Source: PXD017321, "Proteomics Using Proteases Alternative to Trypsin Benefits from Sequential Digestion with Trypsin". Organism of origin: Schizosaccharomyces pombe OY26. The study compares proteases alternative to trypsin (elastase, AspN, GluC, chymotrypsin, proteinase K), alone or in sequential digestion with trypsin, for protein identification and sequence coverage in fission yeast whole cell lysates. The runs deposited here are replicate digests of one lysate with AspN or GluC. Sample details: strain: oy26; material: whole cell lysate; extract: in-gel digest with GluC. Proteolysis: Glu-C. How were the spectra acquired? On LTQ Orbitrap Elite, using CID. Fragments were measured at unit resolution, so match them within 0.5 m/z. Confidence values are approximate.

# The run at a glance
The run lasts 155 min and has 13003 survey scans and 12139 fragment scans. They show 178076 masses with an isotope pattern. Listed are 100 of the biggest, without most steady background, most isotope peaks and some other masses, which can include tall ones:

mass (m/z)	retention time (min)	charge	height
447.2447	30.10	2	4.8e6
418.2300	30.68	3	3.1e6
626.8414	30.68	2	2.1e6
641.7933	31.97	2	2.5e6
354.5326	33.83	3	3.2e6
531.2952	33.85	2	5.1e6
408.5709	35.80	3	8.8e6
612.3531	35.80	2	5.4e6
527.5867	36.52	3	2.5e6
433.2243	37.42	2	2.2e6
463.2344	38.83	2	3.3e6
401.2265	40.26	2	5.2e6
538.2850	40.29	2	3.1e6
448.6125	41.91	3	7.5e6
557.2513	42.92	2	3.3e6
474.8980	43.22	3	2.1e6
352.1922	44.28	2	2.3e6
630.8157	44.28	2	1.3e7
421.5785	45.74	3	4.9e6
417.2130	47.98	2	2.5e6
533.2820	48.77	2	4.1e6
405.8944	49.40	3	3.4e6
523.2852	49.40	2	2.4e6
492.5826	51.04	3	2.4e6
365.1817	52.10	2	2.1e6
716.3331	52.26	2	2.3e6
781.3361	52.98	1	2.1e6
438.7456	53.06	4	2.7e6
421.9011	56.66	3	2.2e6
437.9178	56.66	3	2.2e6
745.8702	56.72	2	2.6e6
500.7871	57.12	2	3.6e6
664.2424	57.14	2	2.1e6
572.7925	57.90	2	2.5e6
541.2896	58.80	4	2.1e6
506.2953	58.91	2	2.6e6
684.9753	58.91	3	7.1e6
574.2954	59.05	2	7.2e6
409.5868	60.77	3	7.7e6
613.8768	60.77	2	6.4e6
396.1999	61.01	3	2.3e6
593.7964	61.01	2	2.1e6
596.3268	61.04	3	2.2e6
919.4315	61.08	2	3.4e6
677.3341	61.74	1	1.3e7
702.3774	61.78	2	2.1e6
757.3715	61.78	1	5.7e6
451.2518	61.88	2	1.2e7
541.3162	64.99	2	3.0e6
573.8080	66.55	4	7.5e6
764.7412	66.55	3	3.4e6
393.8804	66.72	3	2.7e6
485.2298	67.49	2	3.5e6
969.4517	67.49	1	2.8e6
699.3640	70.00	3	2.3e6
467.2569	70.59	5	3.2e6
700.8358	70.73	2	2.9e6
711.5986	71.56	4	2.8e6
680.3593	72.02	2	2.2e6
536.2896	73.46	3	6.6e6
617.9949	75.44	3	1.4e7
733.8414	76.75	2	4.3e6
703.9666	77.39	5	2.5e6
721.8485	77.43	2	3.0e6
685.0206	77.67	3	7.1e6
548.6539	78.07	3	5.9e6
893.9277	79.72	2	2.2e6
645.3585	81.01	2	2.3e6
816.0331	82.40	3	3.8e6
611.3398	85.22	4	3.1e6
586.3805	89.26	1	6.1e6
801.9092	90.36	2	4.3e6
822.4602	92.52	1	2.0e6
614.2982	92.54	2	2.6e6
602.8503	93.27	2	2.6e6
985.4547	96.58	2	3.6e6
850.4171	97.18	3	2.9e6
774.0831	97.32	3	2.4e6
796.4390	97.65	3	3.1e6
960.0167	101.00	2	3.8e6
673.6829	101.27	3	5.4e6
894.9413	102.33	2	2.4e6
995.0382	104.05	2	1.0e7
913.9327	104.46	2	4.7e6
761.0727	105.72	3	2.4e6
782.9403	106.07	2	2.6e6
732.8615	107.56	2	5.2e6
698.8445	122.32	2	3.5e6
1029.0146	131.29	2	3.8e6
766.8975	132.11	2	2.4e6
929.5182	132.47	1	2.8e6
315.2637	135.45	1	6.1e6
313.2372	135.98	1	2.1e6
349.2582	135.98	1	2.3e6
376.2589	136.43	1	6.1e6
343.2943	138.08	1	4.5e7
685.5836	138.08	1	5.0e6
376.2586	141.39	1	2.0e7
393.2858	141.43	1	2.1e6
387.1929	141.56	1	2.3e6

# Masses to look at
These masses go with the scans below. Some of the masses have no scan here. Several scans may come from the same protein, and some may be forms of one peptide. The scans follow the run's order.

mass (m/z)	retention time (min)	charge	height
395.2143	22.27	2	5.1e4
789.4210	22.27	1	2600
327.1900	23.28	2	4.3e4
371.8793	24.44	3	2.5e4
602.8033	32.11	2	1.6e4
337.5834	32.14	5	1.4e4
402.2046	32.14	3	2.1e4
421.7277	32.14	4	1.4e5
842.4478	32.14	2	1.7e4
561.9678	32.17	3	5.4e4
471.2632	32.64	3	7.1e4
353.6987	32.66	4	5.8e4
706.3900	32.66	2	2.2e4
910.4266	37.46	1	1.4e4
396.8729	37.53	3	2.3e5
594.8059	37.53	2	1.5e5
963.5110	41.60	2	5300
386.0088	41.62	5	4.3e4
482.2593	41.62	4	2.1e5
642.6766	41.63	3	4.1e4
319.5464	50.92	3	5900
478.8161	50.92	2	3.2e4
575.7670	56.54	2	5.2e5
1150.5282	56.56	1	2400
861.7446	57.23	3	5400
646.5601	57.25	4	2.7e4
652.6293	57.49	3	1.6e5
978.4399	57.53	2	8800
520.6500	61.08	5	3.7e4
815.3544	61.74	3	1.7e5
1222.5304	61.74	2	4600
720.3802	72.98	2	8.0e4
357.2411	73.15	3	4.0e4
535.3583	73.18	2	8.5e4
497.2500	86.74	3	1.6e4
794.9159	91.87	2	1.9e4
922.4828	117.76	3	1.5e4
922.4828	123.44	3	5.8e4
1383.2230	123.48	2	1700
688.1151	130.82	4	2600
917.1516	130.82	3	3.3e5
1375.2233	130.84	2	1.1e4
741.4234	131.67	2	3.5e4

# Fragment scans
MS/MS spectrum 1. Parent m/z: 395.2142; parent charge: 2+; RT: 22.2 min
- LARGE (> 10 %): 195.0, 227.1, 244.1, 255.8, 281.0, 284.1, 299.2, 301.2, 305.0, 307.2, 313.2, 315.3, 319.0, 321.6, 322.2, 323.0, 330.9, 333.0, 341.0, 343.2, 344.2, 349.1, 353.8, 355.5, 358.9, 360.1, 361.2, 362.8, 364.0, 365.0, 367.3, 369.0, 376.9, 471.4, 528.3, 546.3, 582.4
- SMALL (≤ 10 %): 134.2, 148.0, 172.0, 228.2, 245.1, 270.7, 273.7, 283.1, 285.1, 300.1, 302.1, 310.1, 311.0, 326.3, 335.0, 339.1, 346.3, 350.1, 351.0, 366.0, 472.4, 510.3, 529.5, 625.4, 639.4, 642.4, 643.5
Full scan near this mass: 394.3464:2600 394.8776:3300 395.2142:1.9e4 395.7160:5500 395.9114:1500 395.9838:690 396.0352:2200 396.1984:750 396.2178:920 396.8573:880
Candidate peptides: {"SRVKGNE": "98%"}
Peaks accounted for:
148.0  y1
319.0  y3
546.3  y5
273.7  y5++
244.1  b2
343.2  b3
471.4  b4
528.3  b5
642.4  b6
227.1  b2-NH3
326.3  b3-NH3
510.3  b5-H2O
315.3  a3
472.4  b4 M+1

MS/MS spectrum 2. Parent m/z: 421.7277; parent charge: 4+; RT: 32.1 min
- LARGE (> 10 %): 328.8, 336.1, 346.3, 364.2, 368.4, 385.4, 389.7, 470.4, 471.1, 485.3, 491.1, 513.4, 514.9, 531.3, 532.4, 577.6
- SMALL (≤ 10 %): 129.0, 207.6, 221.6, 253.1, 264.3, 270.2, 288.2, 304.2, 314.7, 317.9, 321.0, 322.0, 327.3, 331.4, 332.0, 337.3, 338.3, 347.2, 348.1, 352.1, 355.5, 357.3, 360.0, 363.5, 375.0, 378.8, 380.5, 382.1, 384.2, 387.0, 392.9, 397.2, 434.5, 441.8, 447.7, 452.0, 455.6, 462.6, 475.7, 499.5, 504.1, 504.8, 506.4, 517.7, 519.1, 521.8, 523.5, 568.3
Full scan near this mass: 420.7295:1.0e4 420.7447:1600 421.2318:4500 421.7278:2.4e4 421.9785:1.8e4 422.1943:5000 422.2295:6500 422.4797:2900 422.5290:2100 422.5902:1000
Candidate peptides: {"VDRREPNTGKNLRE": "99%"}
Peaks accounted for:
304.2  y2
531.3  y4
514.9  y9++
328.8  b5++
434.5  b7++
513.4  b9++
577.6  b10++
385.4  b10+++
532.4  y4 M+1

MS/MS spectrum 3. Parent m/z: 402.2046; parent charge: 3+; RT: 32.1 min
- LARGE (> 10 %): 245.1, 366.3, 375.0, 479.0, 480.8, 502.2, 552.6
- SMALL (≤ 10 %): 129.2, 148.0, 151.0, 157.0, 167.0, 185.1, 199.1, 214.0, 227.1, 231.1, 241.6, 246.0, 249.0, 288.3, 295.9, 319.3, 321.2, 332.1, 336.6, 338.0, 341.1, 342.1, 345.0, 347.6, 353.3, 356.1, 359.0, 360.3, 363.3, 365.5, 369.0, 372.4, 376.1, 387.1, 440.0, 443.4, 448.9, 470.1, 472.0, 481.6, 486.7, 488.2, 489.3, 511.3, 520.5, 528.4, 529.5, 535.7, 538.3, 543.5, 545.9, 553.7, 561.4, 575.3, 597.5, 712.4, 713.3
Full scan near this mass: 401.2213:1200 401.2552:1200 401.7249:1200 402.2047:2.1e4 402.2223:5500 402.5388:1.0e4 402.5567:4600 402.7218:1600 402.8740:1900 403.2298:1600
Candidate peptides: {"TM[+15.9949]ARIQKDPE": "99%"}
Peaks accounted for:
148.0  y1
245.1  y2
488.2  y4
479.0  y8++
552.6  y9++
249.0  b2
480.8  b8++
520.5  b9-H2O++

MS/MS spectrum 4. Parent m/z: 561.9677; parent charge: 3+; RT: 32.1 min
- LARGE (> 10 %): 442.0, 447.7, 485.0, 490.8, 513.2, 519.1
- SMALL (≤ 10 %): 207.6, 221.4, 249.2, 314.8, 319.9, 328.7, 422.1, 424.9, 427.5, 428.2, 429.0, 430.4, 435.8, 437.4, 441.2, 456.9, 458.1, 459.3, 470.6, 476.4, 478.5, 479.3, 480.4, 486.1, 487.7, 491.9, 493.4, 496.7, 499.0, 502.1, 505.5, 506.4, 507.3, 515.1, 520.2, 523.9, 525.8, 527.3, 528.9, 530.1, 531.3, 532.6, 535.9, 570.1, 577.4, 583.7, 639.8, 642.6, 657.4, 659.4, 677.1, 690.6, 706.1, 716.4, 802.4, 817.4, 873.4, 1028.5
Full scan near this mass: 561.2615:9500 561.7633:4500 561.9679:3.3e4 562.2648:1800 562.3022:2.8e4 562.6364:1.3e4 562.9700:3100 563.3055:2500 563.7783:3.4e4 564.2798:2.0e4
Candidate peptides: {"VDRREPNTGKNLRE": "99%"}
Peaks accounted for:
531.3  y4
659.4  y5
716.4  y6
1028.5  y9
657.4  y11++
490.8  y12+++
527.3  b4
328.7  b5++
485.0  b8++

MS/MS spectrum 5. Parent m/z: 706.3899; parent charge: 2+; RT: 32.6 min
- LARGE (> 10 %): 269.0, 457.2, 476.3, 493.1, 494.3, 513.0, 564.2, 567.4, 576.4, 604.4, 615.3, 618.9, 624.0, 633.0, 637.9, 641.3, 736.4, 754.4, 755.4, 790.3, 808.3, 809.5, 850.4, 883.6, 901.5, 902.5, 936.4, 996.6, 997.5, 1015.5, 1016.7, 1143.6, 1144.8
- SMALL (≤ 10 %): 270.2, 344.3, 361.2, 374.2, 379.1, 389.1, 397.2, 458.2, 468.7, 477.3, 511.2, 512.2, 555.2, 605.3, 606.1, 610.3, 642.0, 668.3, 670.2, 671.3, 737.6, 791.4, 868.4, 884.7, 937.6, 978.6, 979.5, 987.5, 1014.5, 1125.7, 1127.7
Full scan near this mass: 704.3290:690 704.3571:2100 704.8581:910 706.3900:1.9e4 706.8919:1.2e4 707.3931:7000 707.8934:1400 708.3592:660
Candidate peptides: {"HMKNPTVKSKIE": "99%"}
Peaks accounted for:
389.1  y3
476.3  y4
604.4  y5
901.5  y8
1015.5  y9
1143.6  y10
637.9  y11++
269.0  b2
397.2  b3
511.2  b4
808.3  b7
936.4  b8
512.2  b9++
576.4  b10++
633.0  b11++
1125.7  y10-H2O
379.1  b3-H2O
493.1  b4-H2O
790.3  b7-H2O
477.3  y4 M+1
605.3  y5 M+1
902.5  y8 M+1
937.6  b8 M+1
1016.7  y9 M+1
1144.8  y10 M+1

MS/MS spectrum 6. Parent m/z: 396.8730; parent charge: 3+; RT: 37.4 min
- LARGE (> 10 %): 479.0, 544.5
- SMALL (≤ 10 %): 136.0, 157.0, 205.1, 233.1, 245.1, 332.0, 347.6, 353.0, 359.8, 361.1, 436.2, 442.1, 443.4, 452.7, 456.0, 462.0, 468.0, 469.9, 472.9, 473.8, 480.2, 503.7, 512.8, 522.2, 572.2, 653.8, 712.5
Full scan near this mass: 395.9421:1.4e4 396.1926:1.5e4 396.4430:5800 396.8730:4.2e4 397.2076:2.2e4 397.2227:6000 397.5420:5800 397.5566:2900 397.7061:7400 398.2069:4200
Compared with scan 3, the neutral mass is about 15.99 Da lighter. The peaks in common include scan 3's y2 and y8++. Moved by the same mass, divided by the ion's charge: scan 3's b2 to 233.1, b8++ to 472.9, y9++ to 544.5.
Candidate peptides: {"TMARIQKDPE": "99%"}
Peaks accounted for:
245.1  y2
479.0  y8++
544.5  y9++
233.1  b2
472.9  b8++
442.1  b4-H2O
205.1  a2

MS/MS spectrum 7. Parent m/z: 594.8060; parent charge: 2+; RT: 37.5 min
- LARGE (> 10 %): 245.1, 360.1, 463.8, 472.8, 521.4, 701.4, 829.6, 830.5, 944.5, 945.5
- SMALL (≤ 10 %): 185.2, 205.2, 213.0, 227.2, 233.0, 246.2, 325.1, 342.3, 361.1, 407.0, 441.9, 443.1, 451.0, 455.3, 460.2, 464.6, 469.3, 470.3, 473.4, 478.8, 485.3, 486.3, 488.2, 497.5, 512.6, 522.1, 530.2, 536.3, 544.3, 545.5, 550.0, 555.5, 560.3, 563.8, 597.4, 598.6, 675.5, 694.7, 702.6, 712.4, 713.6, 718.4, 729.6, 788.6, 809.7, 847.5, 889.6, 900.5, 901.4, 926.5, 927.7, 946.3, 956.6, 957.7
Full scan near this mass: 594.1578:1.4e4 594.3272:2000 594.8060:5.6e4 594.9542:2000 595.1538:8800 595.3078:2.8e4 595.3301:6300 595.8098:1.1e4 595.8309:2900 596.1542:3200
Same neutral mass as scan 6, in a different charge state and at about the same time. The peaks in common include that scan's b8++, y2 and y8++.
Candidate peptides: {"TMARIQKDPE": "99%"}
Peaks accounted for:
245.1  y2
360.1  y3
488.2  y4
956.6  y8
478.8  y8++
460.2  b4
701.4  b6
829.6  b7
944.5  b8
472.8  b8++
521.4  b9++
712.4  y6-NH3
926.5  b8-H2O
463.8  b8-H2O++
361.1  y3 M+1
702.6  b6 M+1
830.5  b7 M+1
927.7  b8-H2O M+1
945.5  b8 M+1
957.7  y8 M+1

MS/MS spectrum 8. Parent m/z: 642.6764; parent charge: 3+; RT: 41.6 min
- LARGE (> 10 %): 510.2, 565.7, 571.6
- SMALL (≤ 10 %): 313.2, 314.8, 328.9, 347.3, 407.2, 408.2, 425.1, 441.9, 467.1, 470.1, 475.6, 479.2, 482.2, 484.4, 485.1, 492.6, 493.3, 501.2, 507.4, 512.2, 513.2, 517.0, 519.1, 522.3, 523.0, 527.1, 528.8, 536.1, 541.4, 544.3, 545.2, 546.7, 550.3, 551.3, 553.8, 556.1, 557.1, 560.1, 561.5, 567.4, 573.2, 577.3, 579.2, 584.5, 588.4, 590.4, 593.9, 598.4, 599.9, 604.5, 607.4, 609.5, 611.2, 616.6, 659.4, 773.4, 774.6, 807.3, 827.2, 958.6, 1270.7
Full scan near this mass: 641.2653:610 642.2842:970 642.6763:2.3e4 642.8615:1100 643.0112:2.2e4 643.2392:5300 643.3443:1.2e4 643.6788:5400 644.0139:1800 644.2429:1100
Relative to scan 4, the neutral mass is about 242.13 Da heavier. Shared peaks include that scan's b5++. Moved by the same mass, divided by the ion's charge: scan 4's y4 to 773.4 (y6 here), y9 to 1270.7 (y11 here), y12+++ to 571.6 (y14+++ here).
Candidate peptides: {"VDRREPNTGKNLREIE": "90%"}
Peaks accounted for:
773.4  y6
1270.7  y11
571.6  y14+++
328.9  b5++
510.2  b4-NH3
513.2  b9++ or b13+++
565.7  y14-H2O+++ or y14-NH3+++
774.6  y6 M+1

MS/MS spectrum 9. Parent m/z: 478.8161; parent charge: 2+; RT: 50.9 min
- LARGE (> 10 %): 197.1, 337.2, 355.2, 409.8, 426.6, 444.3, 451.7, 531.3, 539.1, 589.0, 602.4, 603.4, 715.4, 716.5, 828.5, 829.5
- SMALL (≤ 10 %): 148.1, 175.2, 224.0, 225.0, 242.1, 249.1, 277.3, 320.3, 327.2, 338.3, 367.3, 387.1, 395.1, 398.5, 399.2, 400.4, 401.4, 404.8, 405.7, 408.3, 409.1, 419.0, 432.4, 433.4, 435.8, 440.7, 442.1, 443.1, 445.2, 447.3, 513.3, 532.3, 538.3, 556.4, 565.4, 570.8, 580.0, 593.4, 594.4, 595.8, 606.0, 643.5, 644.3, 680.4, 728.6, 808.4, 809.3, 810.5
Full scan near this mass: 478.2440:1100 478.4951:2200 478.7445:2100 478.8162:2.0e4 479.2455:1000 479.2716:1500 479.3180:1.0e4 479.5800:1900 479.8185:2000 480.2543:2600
Candidate peptides: {"KLIASGVIR": "99%"}
Peaks accounted for:
175.2  y1
444.3  y4
531.3  y5
602.4  y6
715.4  y7
828.5  y8
242.1  b2
355.2  b3
337.2  b3-H2O
408.3  b4-H2O
327.2  a3
532.3  y5 M+1
603.4  y6 M+1
716.5  y7 M+1
829.5  y8 M+1

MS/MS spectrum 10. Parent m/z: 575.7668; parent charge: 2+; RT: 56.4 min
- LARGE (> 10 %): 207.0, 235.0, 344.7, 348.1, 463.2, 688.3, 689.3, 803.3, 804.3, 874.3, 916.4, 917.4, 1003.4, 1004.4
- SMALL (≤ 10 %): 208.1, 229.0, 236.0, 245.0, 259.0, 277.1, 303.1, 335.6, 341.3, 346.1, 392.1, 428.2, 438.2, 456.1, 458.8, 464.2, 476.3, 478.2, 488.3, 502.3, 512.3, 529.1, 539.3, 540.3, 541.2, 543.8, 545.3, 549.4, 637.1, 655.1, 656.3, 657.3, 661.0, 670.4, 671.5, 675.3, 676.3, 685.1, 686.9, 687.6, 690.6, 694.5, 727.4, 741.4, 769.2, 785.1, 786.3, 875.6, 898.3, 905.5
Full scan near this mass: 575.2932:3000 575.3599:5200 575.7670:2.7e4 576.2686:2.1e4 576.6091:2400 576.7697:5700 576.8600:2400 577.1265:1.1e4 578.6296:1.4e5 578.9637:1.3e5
Candidate peptides: {"AYIDPDKAEE": "99%"}
Peaks accounted for:
277.1  y2
476.3  y4
688.3  y6
344.7  y6++
803.3  y7
916.4  y8
458.8  y8++
235.0  b2
463.2  b4
675.3  b6
874.3  b8
1003.4  b9
898.3  y8-H2O
657.3  b6-H2O
207.0  a2
348.1  y3 or b3
464.2  b4 M+1
676.3  b6 M+1
689.3  y6 M+1
804.3  y7 M+1
917.4  y8 M+1
1004.4  b9 M+1

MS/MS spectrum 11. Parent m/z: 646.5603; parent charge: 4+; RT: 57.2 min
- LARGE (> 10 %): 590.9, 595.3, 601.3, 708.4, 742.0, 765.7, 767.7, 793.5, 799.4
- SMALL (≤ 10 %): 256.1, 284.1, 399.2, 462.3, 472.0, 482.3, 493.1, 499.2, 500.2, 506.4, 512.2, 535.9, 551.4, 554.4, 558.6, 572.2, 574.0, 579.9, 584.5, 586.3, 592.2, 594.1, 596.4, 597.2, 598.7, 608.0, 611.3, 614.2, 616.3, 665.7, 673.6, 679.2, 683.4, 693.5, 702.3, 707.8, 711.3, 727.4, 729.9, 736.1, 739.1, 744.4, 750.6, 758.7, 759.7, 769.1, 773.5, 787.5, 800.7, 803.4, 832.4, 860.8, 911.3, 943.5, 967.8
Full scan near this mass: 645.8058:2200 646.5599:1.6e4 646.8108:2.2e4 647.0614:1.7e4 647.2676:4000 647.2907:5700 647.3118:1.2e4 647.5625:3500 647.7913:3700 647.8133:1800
Candidate peptides: {"STTATSTLTDAGFGDKSSTAGKHNVE": "98%"}
Peaks accounted for:
683.4  y6
767.7  y15++
860.8  y17++
911.3  y18++
708.4  y21+++
765.7  y23+++
799.4  y24+++
462.3  b5
742.0  y22+++ or b23+++

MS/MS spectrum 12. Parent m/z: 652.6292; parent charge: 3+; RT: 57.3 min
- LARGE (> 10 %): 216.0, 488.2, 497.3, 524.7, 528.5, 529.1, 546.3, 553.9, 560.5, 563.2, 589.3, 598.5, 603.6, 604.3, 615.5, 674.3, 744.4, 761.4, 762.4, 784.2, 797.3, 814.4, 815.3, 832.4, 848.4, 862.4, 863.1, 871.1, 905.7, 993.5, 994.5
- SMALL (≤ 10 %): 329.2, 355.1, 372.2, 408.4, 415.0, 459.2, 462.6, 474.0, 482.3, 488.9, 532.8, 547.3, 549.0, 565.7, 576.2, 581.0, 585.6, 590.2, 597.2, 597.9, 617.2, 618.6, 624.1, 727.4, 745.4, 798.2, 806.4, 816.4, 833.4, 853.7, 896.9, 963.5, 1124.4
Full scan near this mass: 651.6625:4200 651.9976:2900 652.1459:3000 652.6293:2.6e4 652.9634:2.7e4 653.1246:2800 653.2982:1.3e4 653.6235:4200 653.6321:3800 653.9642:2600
Candidate peptides: {"SQLSKC[+57.0215]MSAMASQRQNE": "99%"}
Peaks accounted for:
546.3  y4
674.3  y5
761.4  y6
832.4  y7
963.5  y8
482.3  y8++
871.1  y15++
581.0  y15+++
216.0  b2
329.2  b3
993.5  b9
497.3  b9++
1124.4  b10
563.2  b10++
598.5  b11++
784.2  b14++
848.4  b15++
603.6  b16+++
372.2  y3-H2O
744.4  y6-NH3
815.3  y7-NH3
488.2  b9-H2O++
553.9  b10-H2O++
589.3  b11-H2O++
814.4  y14++ or y7-H2O
547.3  y4 M+1
745.4  y6-NH3 M+1
762.4  y6 M+1
816.4  y7-NH3 M+1
833.4  y7 M+1
994.5  b9 M+1

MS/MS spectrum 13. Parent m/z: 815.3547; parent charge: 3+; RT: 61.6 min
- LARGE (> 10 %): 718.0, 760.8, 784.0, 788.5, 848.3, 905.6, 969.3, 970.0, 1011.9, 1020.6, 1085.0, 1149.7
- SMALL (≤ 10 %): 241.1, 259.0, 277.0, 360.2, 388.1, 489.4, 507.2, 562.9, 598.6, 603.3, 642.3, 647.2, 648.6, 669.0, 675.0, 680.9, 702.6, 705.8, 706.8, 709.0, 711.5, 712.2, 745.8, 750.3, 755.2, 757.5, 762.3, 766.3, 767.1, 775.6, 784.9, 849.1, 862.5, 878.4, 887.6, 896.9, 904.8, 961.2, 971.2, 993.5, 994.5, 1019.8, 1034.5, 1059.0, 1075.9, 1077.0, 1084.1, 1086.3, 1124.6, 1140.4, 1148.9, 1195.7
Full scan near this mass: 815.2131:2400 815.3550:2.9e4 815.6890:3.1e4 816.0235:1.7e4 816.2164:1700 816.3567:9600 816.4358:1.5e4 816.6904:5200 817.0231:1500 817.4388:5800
Relative to scan 12, this peptide measures about 488.18 Da heavier. Recurring here: that scan's b9, b10, b14++ and b15++. Moved by the same mass: scan 12's y4 to 1034.5 (y8 here).
Candidate peptides: {"SQLSKC[+57.0215]MSAMASQRQNETEEE": "99%"}
Peaks accounted for:
277.0  y2
507.2  y4
750.3  y6
878.4  y7
1034.5  y8
993.5  b9
1124.6  b10
1195.7  b11
705.8  b13++
784.0  b14++
848.3  b15++
969.3  b17++
259.0  y2-H2O
961.2  b17-NH3++
760.8  b20-NH3+++ or b20-H2O+++
994.5  b9 M+1

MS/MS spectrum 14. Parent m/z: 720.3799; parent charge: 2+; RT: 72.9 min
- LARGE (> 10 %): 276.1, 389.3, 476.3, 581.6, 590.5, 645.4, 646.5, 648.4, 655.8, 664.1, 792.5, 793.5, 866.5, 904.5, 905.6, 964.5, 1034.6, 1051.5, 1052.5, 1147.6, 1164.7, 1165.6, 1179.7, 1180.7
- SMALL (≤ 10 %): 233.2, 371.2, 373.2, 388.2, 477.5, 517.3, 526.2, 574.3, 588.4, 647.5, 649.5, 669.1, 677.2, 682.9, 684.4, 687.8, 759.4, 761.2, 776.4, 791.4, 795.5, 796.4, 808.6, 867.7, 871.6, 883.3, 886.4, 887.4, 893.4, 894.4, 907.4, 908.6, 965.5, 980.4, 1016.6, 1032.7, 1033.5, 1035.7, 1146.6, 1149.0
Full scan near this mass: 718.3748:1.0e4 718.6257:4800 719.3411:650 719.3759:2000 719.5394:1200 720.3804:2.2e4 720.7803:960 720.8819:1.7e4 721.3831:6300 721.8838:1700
Candidate peptides: {"LFKSGDFANAIKE": "99%"}
Peaks accounted for:
276.1  y2
574.3  y5
645.4  y6
792.5  y7
907.4  y8
964.5  y9
1051.5  y10
1179.7  y11
590.5  y11++
664.1  y12++
476.3  b4
648.4  b6
795.5  b7
866.5  b8
980.4  b9
1164.7  b11
1034.6  b10-NH3
1146.6  b11-H2O
1147.6  b11-NH3
233.2  a2
389.3  y3 or b3
1033.5  b10-H2O or y10-H2O
649.5  b6 M+1
793.5  y7 M+1
796.4  b7 M+1
867.7  b8 M+1
965.5  y9 M+1
1035.7  b10-NH3 M+1
1052.5  y10 M+1
1165.6  b11 M+1
1180.7  y11 M+1

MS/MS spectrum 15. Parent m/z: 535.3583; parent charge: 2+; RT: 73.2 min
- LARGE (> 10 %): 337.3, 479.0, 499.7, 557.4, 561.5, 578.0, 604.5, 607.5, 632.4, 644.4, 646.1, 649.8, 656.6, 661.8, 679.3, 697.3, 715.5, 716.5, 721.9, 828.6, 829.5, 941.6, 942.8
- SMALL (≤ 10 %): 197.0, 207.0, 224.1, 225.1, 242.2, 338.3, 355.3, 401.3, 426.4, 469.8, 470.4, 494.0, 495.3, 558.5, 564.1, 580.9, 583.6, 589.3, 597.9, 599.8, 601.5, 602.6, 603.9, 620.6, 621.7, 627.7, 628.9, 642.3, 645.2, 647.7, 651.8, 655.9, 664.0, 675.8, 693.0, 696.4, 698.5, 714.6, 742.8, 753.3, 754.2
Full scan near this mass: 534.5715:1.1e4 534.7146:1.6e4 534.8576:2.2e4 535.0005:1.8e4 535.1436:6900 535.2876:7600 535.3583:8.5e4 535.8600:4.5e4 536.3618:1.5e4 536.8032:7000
Compared with scan 9, this peptide measures about 113.08 Da heavier. Shared peaks include scan 9's b2 and b3. Shifted by that mass: scan 9's y4 to 557.4 (y5 here), y5 to 644.4 (y6 here), y6 to 715.5 (y7 here), y7 to 828.6 (y8 here), y8 to 941.6 (y9 here).
Candidate peptides: {"KLIASGVIRL": "99%"}
Peaks accounted for:
401.3  y3
557.4  y5
644.4  y6
715.5  y7
828.6  y8
941.6  y9
242.2  b2
355.3  b3
426.4  b4
224.1  b2-H2O
337.3  b3-H2O
495.3  b5-H2O
558.5  y5 M+1
716.5  y7 M+1
829.5  y8 M+1
942.8  y9 M+1

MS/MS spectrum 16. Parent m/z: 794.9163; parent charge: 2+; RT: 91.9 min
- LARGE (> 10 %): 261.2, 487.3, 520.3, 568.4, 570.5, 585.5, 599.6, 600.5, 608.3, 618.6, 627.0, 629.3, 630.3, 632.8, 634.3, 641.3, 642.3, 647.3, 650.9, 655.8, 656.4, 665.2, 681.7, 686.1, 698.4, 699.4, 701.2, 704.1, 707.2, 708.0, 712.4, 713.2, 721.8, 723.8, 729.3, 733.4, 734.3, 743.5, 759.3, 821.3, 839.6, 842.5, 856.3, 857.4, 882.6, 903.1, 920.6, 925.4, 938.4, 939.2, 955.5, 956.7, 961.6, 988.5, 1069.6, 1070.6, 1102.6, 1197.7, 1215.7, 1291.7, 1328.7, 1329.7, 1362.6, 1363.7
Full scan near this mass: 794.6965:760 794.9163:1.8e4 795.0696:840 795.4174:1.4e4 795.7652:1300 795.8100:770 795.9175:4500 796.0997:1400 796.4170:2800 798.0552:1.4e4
Candidate peptides: {"ILASNEDLVNKMIE": "99%"}
Peaks accounted for:
261.2  y2
520.3  y4
634.3  y5
733.4  y6
961.6  y8
1291.7  y11
1362.6  y12
856.3  b8
955.5  b9
1069.6  b10
1197.7  b11
599.6  b11++
1328.7  b12
734.3  y6 M+1
857.4  b8 M+1
956.7  b9 M+1
1070.6  b10 M+1
1329.7  b12 M+1
1363.7  y12 M+1

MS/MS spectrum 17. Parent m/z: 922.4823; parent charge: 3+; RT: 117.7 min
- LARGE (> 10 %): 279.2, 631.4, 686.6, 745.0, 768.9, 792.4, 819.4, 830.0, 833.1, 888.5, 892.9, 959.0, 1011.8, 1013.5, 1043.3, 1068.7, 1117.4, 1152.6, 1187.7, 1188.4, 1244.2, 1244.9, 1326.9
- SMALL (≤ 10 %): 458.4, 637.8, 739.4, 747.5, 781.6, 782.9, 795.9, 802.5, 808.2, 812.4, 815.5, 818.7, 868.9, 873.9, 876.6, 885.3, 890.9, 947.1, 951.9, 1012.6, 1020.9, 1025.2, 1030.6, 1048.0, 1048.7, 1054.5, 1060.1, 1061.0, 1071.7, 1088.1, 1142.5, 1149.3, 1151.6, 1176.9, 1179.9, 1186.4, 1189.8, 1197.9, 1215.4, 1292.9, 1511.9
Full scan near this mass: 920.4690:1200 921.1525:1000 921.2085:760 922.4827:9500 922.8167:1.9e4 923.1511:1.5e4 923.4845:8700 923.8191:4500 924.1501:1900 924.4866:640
Candidate peptides: {"VLGILQDPAM[+15.9949]QAILGQARENPAALME": "90%"}
Peaks accounted for:
279.2  y2
631.4  y6
1030.6  y9
792.4  y15++
1071.7  y20++
739.4  b7
1054.5  b10
768.9  b15++
833.1  b16++
868.9  b17++
1152.6  b22++
1187.7  b23++
1244.2  b24++
1013.5  y9-NH3
818.7  b8-H2O

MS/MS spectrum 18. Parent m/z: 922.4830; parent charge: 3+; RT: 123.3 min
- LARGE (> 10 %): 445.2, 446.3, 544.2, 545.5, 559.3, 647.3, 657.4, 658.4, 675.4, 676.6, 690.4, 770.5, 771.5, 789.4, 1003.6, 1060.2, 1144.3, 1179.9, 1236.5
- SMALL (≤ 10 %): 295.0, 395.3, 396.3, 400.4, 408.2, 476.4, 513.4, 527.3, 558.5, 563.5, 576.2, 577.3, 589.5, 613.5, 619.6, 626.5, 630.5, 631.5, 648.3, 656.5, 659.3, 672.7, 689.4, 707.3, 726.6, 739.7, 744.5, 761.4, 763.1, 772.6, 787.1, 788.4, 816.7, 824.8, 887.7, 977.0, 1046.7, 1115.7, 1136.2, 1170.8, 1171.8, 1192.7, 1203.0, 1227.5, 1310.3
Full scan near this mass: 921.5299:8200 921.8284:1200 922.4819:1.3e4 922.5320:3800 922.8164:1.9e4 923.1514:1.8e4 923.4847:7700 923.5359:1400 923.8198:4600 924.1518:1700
Candidate peptides: {"VLGILQDPAMQAILGQARENPAALM[+15.9949]E": "90%"}
Peaks accounted for:
295.0  y2
408.2  y3
647.3  y6
761.4  y7
559.3  y10++
1060.2  b20++
1144.3  b22++
1179.9  b23++
1236.5  b24++
648.3  y6 M+1

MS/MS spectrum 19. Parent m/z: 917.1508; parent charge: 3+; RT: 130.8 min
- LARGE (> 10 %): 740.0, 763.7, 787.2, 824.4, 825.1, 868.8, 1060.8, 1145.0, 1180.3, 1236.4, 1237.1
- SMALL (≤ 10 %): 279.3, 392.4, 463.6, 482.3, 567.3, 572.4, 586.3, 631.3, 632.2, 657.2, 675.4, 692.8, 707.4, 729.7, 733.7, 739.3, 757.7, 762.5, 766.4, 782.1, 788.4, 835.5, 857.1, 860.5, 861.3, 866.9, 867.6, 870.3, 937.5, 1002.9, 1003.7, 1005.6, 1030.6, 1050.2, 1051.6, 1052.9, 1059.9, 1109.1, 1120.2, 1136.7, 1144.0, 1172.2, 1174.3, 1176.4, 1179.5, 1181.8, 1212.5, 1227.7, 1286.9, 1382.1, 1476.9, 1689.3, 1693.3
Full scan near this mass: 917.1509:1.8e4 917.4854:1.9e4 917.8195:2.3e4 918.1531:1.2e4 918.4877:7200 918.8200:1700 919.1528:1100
Against scan 17, the neutral mass is about 15.99 Da lighter. Shared peaks include that scan's b7, y6 and y9. Shifted by that mass, divided by the ion's charge: scan 17's b16++ to 825.1, b17++ to 860.5, b24++ to 1236.4.
Candidate peptides: {"VLGILQDPAMQAILGQARENPAALME": "90%"}
Peaks accounted for:
631.3  y6
1030.6  y9
739.3  b7
825.1  b16++
860.5  b17++
1236.4  b24++
1212.5  y11-NH3

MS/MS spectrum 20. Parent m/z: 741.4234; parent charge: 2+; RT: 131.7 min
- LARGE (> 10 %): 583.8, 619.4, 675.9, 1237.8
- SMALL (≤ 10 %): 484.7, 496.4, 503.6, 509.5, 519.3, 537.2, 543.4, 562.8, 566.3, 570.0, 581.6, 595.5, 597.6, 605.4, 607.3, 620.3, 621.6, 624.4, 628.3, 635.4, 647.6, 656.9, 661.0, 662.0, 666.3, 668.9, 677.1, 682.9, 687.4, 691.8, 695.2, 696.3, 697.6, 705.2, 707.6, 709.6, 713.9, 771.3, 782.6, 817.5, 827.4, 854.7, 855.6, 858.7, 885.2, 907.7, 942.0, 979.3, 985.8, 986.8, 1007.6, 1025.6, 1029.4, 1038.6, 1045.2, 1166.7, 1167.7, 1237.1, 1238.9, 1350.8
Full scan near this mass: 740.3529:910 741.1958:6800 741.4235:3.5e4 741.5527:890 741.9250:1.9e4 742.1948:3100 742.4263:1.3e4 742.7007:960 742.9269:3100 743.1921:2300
Candidate peptides: {"VLGILQDPAMQAIL": "90%"}
Peaks accounted for:
496.4  b5
624.4  b6
907.7  b9
1038.6  b10
1166.7  b11
583.8  b11++
1237.8  b12
1350.8  b13
1167.7  b11 M+1
1238.9  b12 M+1

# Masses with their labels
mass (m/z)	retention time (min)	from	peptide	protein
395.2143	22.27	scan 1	SRVKGNE	sti1
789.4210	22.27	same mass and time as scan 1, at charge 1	SRVKGNE	sti1
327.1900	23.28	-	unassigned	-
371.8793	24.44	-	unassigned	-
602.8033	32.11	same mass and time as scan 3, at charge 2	TM[+15.9949]ARIQKDPE	sti1
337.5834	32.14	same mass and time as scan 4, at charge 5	VDRREPNTGKNLRE	sti1
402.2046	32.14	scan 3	TM[+15.9949]ARIQKDPE	sti1
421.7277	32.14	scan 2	VDRREPNTGKNLRE	sti1
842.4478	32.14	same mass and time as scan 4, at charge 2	VDRREPNTGKNLRE	sti1
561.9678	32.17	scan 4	VDRREPNTGKNLRE	sti1
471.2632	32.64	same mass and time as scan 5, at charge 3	HMKNPTVKSKIE	sti1
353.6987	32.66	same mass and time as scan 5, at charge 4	HMKNPTVKSKIE	sti1
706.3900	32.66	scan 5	HMKNPTVKSKIE	sti1
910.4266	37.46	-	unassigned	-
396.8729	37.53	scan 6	TMARIQKDPE	sti1
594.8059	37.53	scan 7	TMARIQKDPE	sti1
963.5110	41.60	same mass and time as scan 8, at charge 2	VDRREPNTGKNLREIE	sti1
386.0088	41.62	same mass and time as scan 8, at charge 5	VDRREPNTGKNLREIE	sti1
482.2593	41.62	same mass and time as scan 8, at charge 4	VDRREPNTGKNLREIE	sti1
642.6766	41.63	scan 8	VDRREPNTGKNLREIE	sti1
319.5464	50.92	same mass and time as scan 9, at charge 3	KLIASGVIR	sti1
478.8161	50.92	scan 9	KLIASGVIR	sti1
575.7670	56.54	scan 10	AYIDPDKAEE	sti1
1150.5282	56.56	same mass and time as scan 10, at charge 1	AYIDPDKAEE	sti1
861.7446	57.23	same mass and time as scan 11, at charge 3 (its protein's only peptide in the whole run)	STTATSTLTDAGFGDKSSTAGKHNVE	SPBC337.03 (rests on one peptide)
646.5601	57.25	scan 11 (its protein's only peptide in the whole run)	STTATSTLTDAGFGDKSSTAGKHNVE	SPBC337.03 (rests on one peptide)
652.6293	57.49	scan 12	SQLSKC[+57.0215]MSAMASQRQNE	sti1
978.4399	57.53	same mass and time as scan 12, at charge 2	SQLSKC[+57.0215]MSAMASQRQNE	sti1
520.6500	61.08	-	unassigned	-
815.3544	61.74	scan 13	SQLSKC[+57.0215]MSAMASQRQNETEEE	sti1
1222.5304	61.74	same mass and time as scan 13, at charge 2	SQLSKC[+57.0215]MSAMASQRQNETEEE	sti1
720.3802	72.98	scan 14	LFKSGDFANAIKE	sti1
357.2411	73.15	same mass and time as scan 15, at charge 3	KLIASGVIRL	sti1
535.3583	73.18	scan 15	KLIASGVIRL	sti1
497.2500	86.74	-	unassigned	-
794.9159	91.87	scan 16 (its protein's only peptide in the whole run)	ILASNEDLVNKMIE	ppn1 (rests on one peptide)
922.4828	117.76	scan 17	VLGILQDPAM[+15.9949]QAILGQARENPAALME	sti1
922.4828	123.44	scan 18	VLGILQDPAMQAILGQARENPAALM[+15.9949]E	sti1
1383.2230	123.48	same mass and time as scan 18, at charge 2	VLGILQDPAMQAILGQARENPAALM[+15.9949]E	sti1
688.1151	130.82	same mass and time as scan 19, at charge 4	VLGILQDPAMQAILGQARENPAALME	sti1
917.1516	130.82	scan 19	VLGILQDPAMQAILGQARENPAALME	sti1
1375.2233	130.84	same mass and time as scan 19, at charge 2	VLGILQDPAMQAILGQARENPAALME	sti1
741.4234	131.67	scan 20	VLGILQDPAMQAIL	sti1

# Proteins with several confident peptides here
- Scans 1, 2, 3, 4, 5, 6, 7, 8, 9, 10, 12, 13, 14, 15, 17, 18, 19 and 20: 13 peptides of Heat shock protein sti1 homolog (sti1, Q9USI5). These scans cover residues 392-421 and 496-590 of its 591 residues.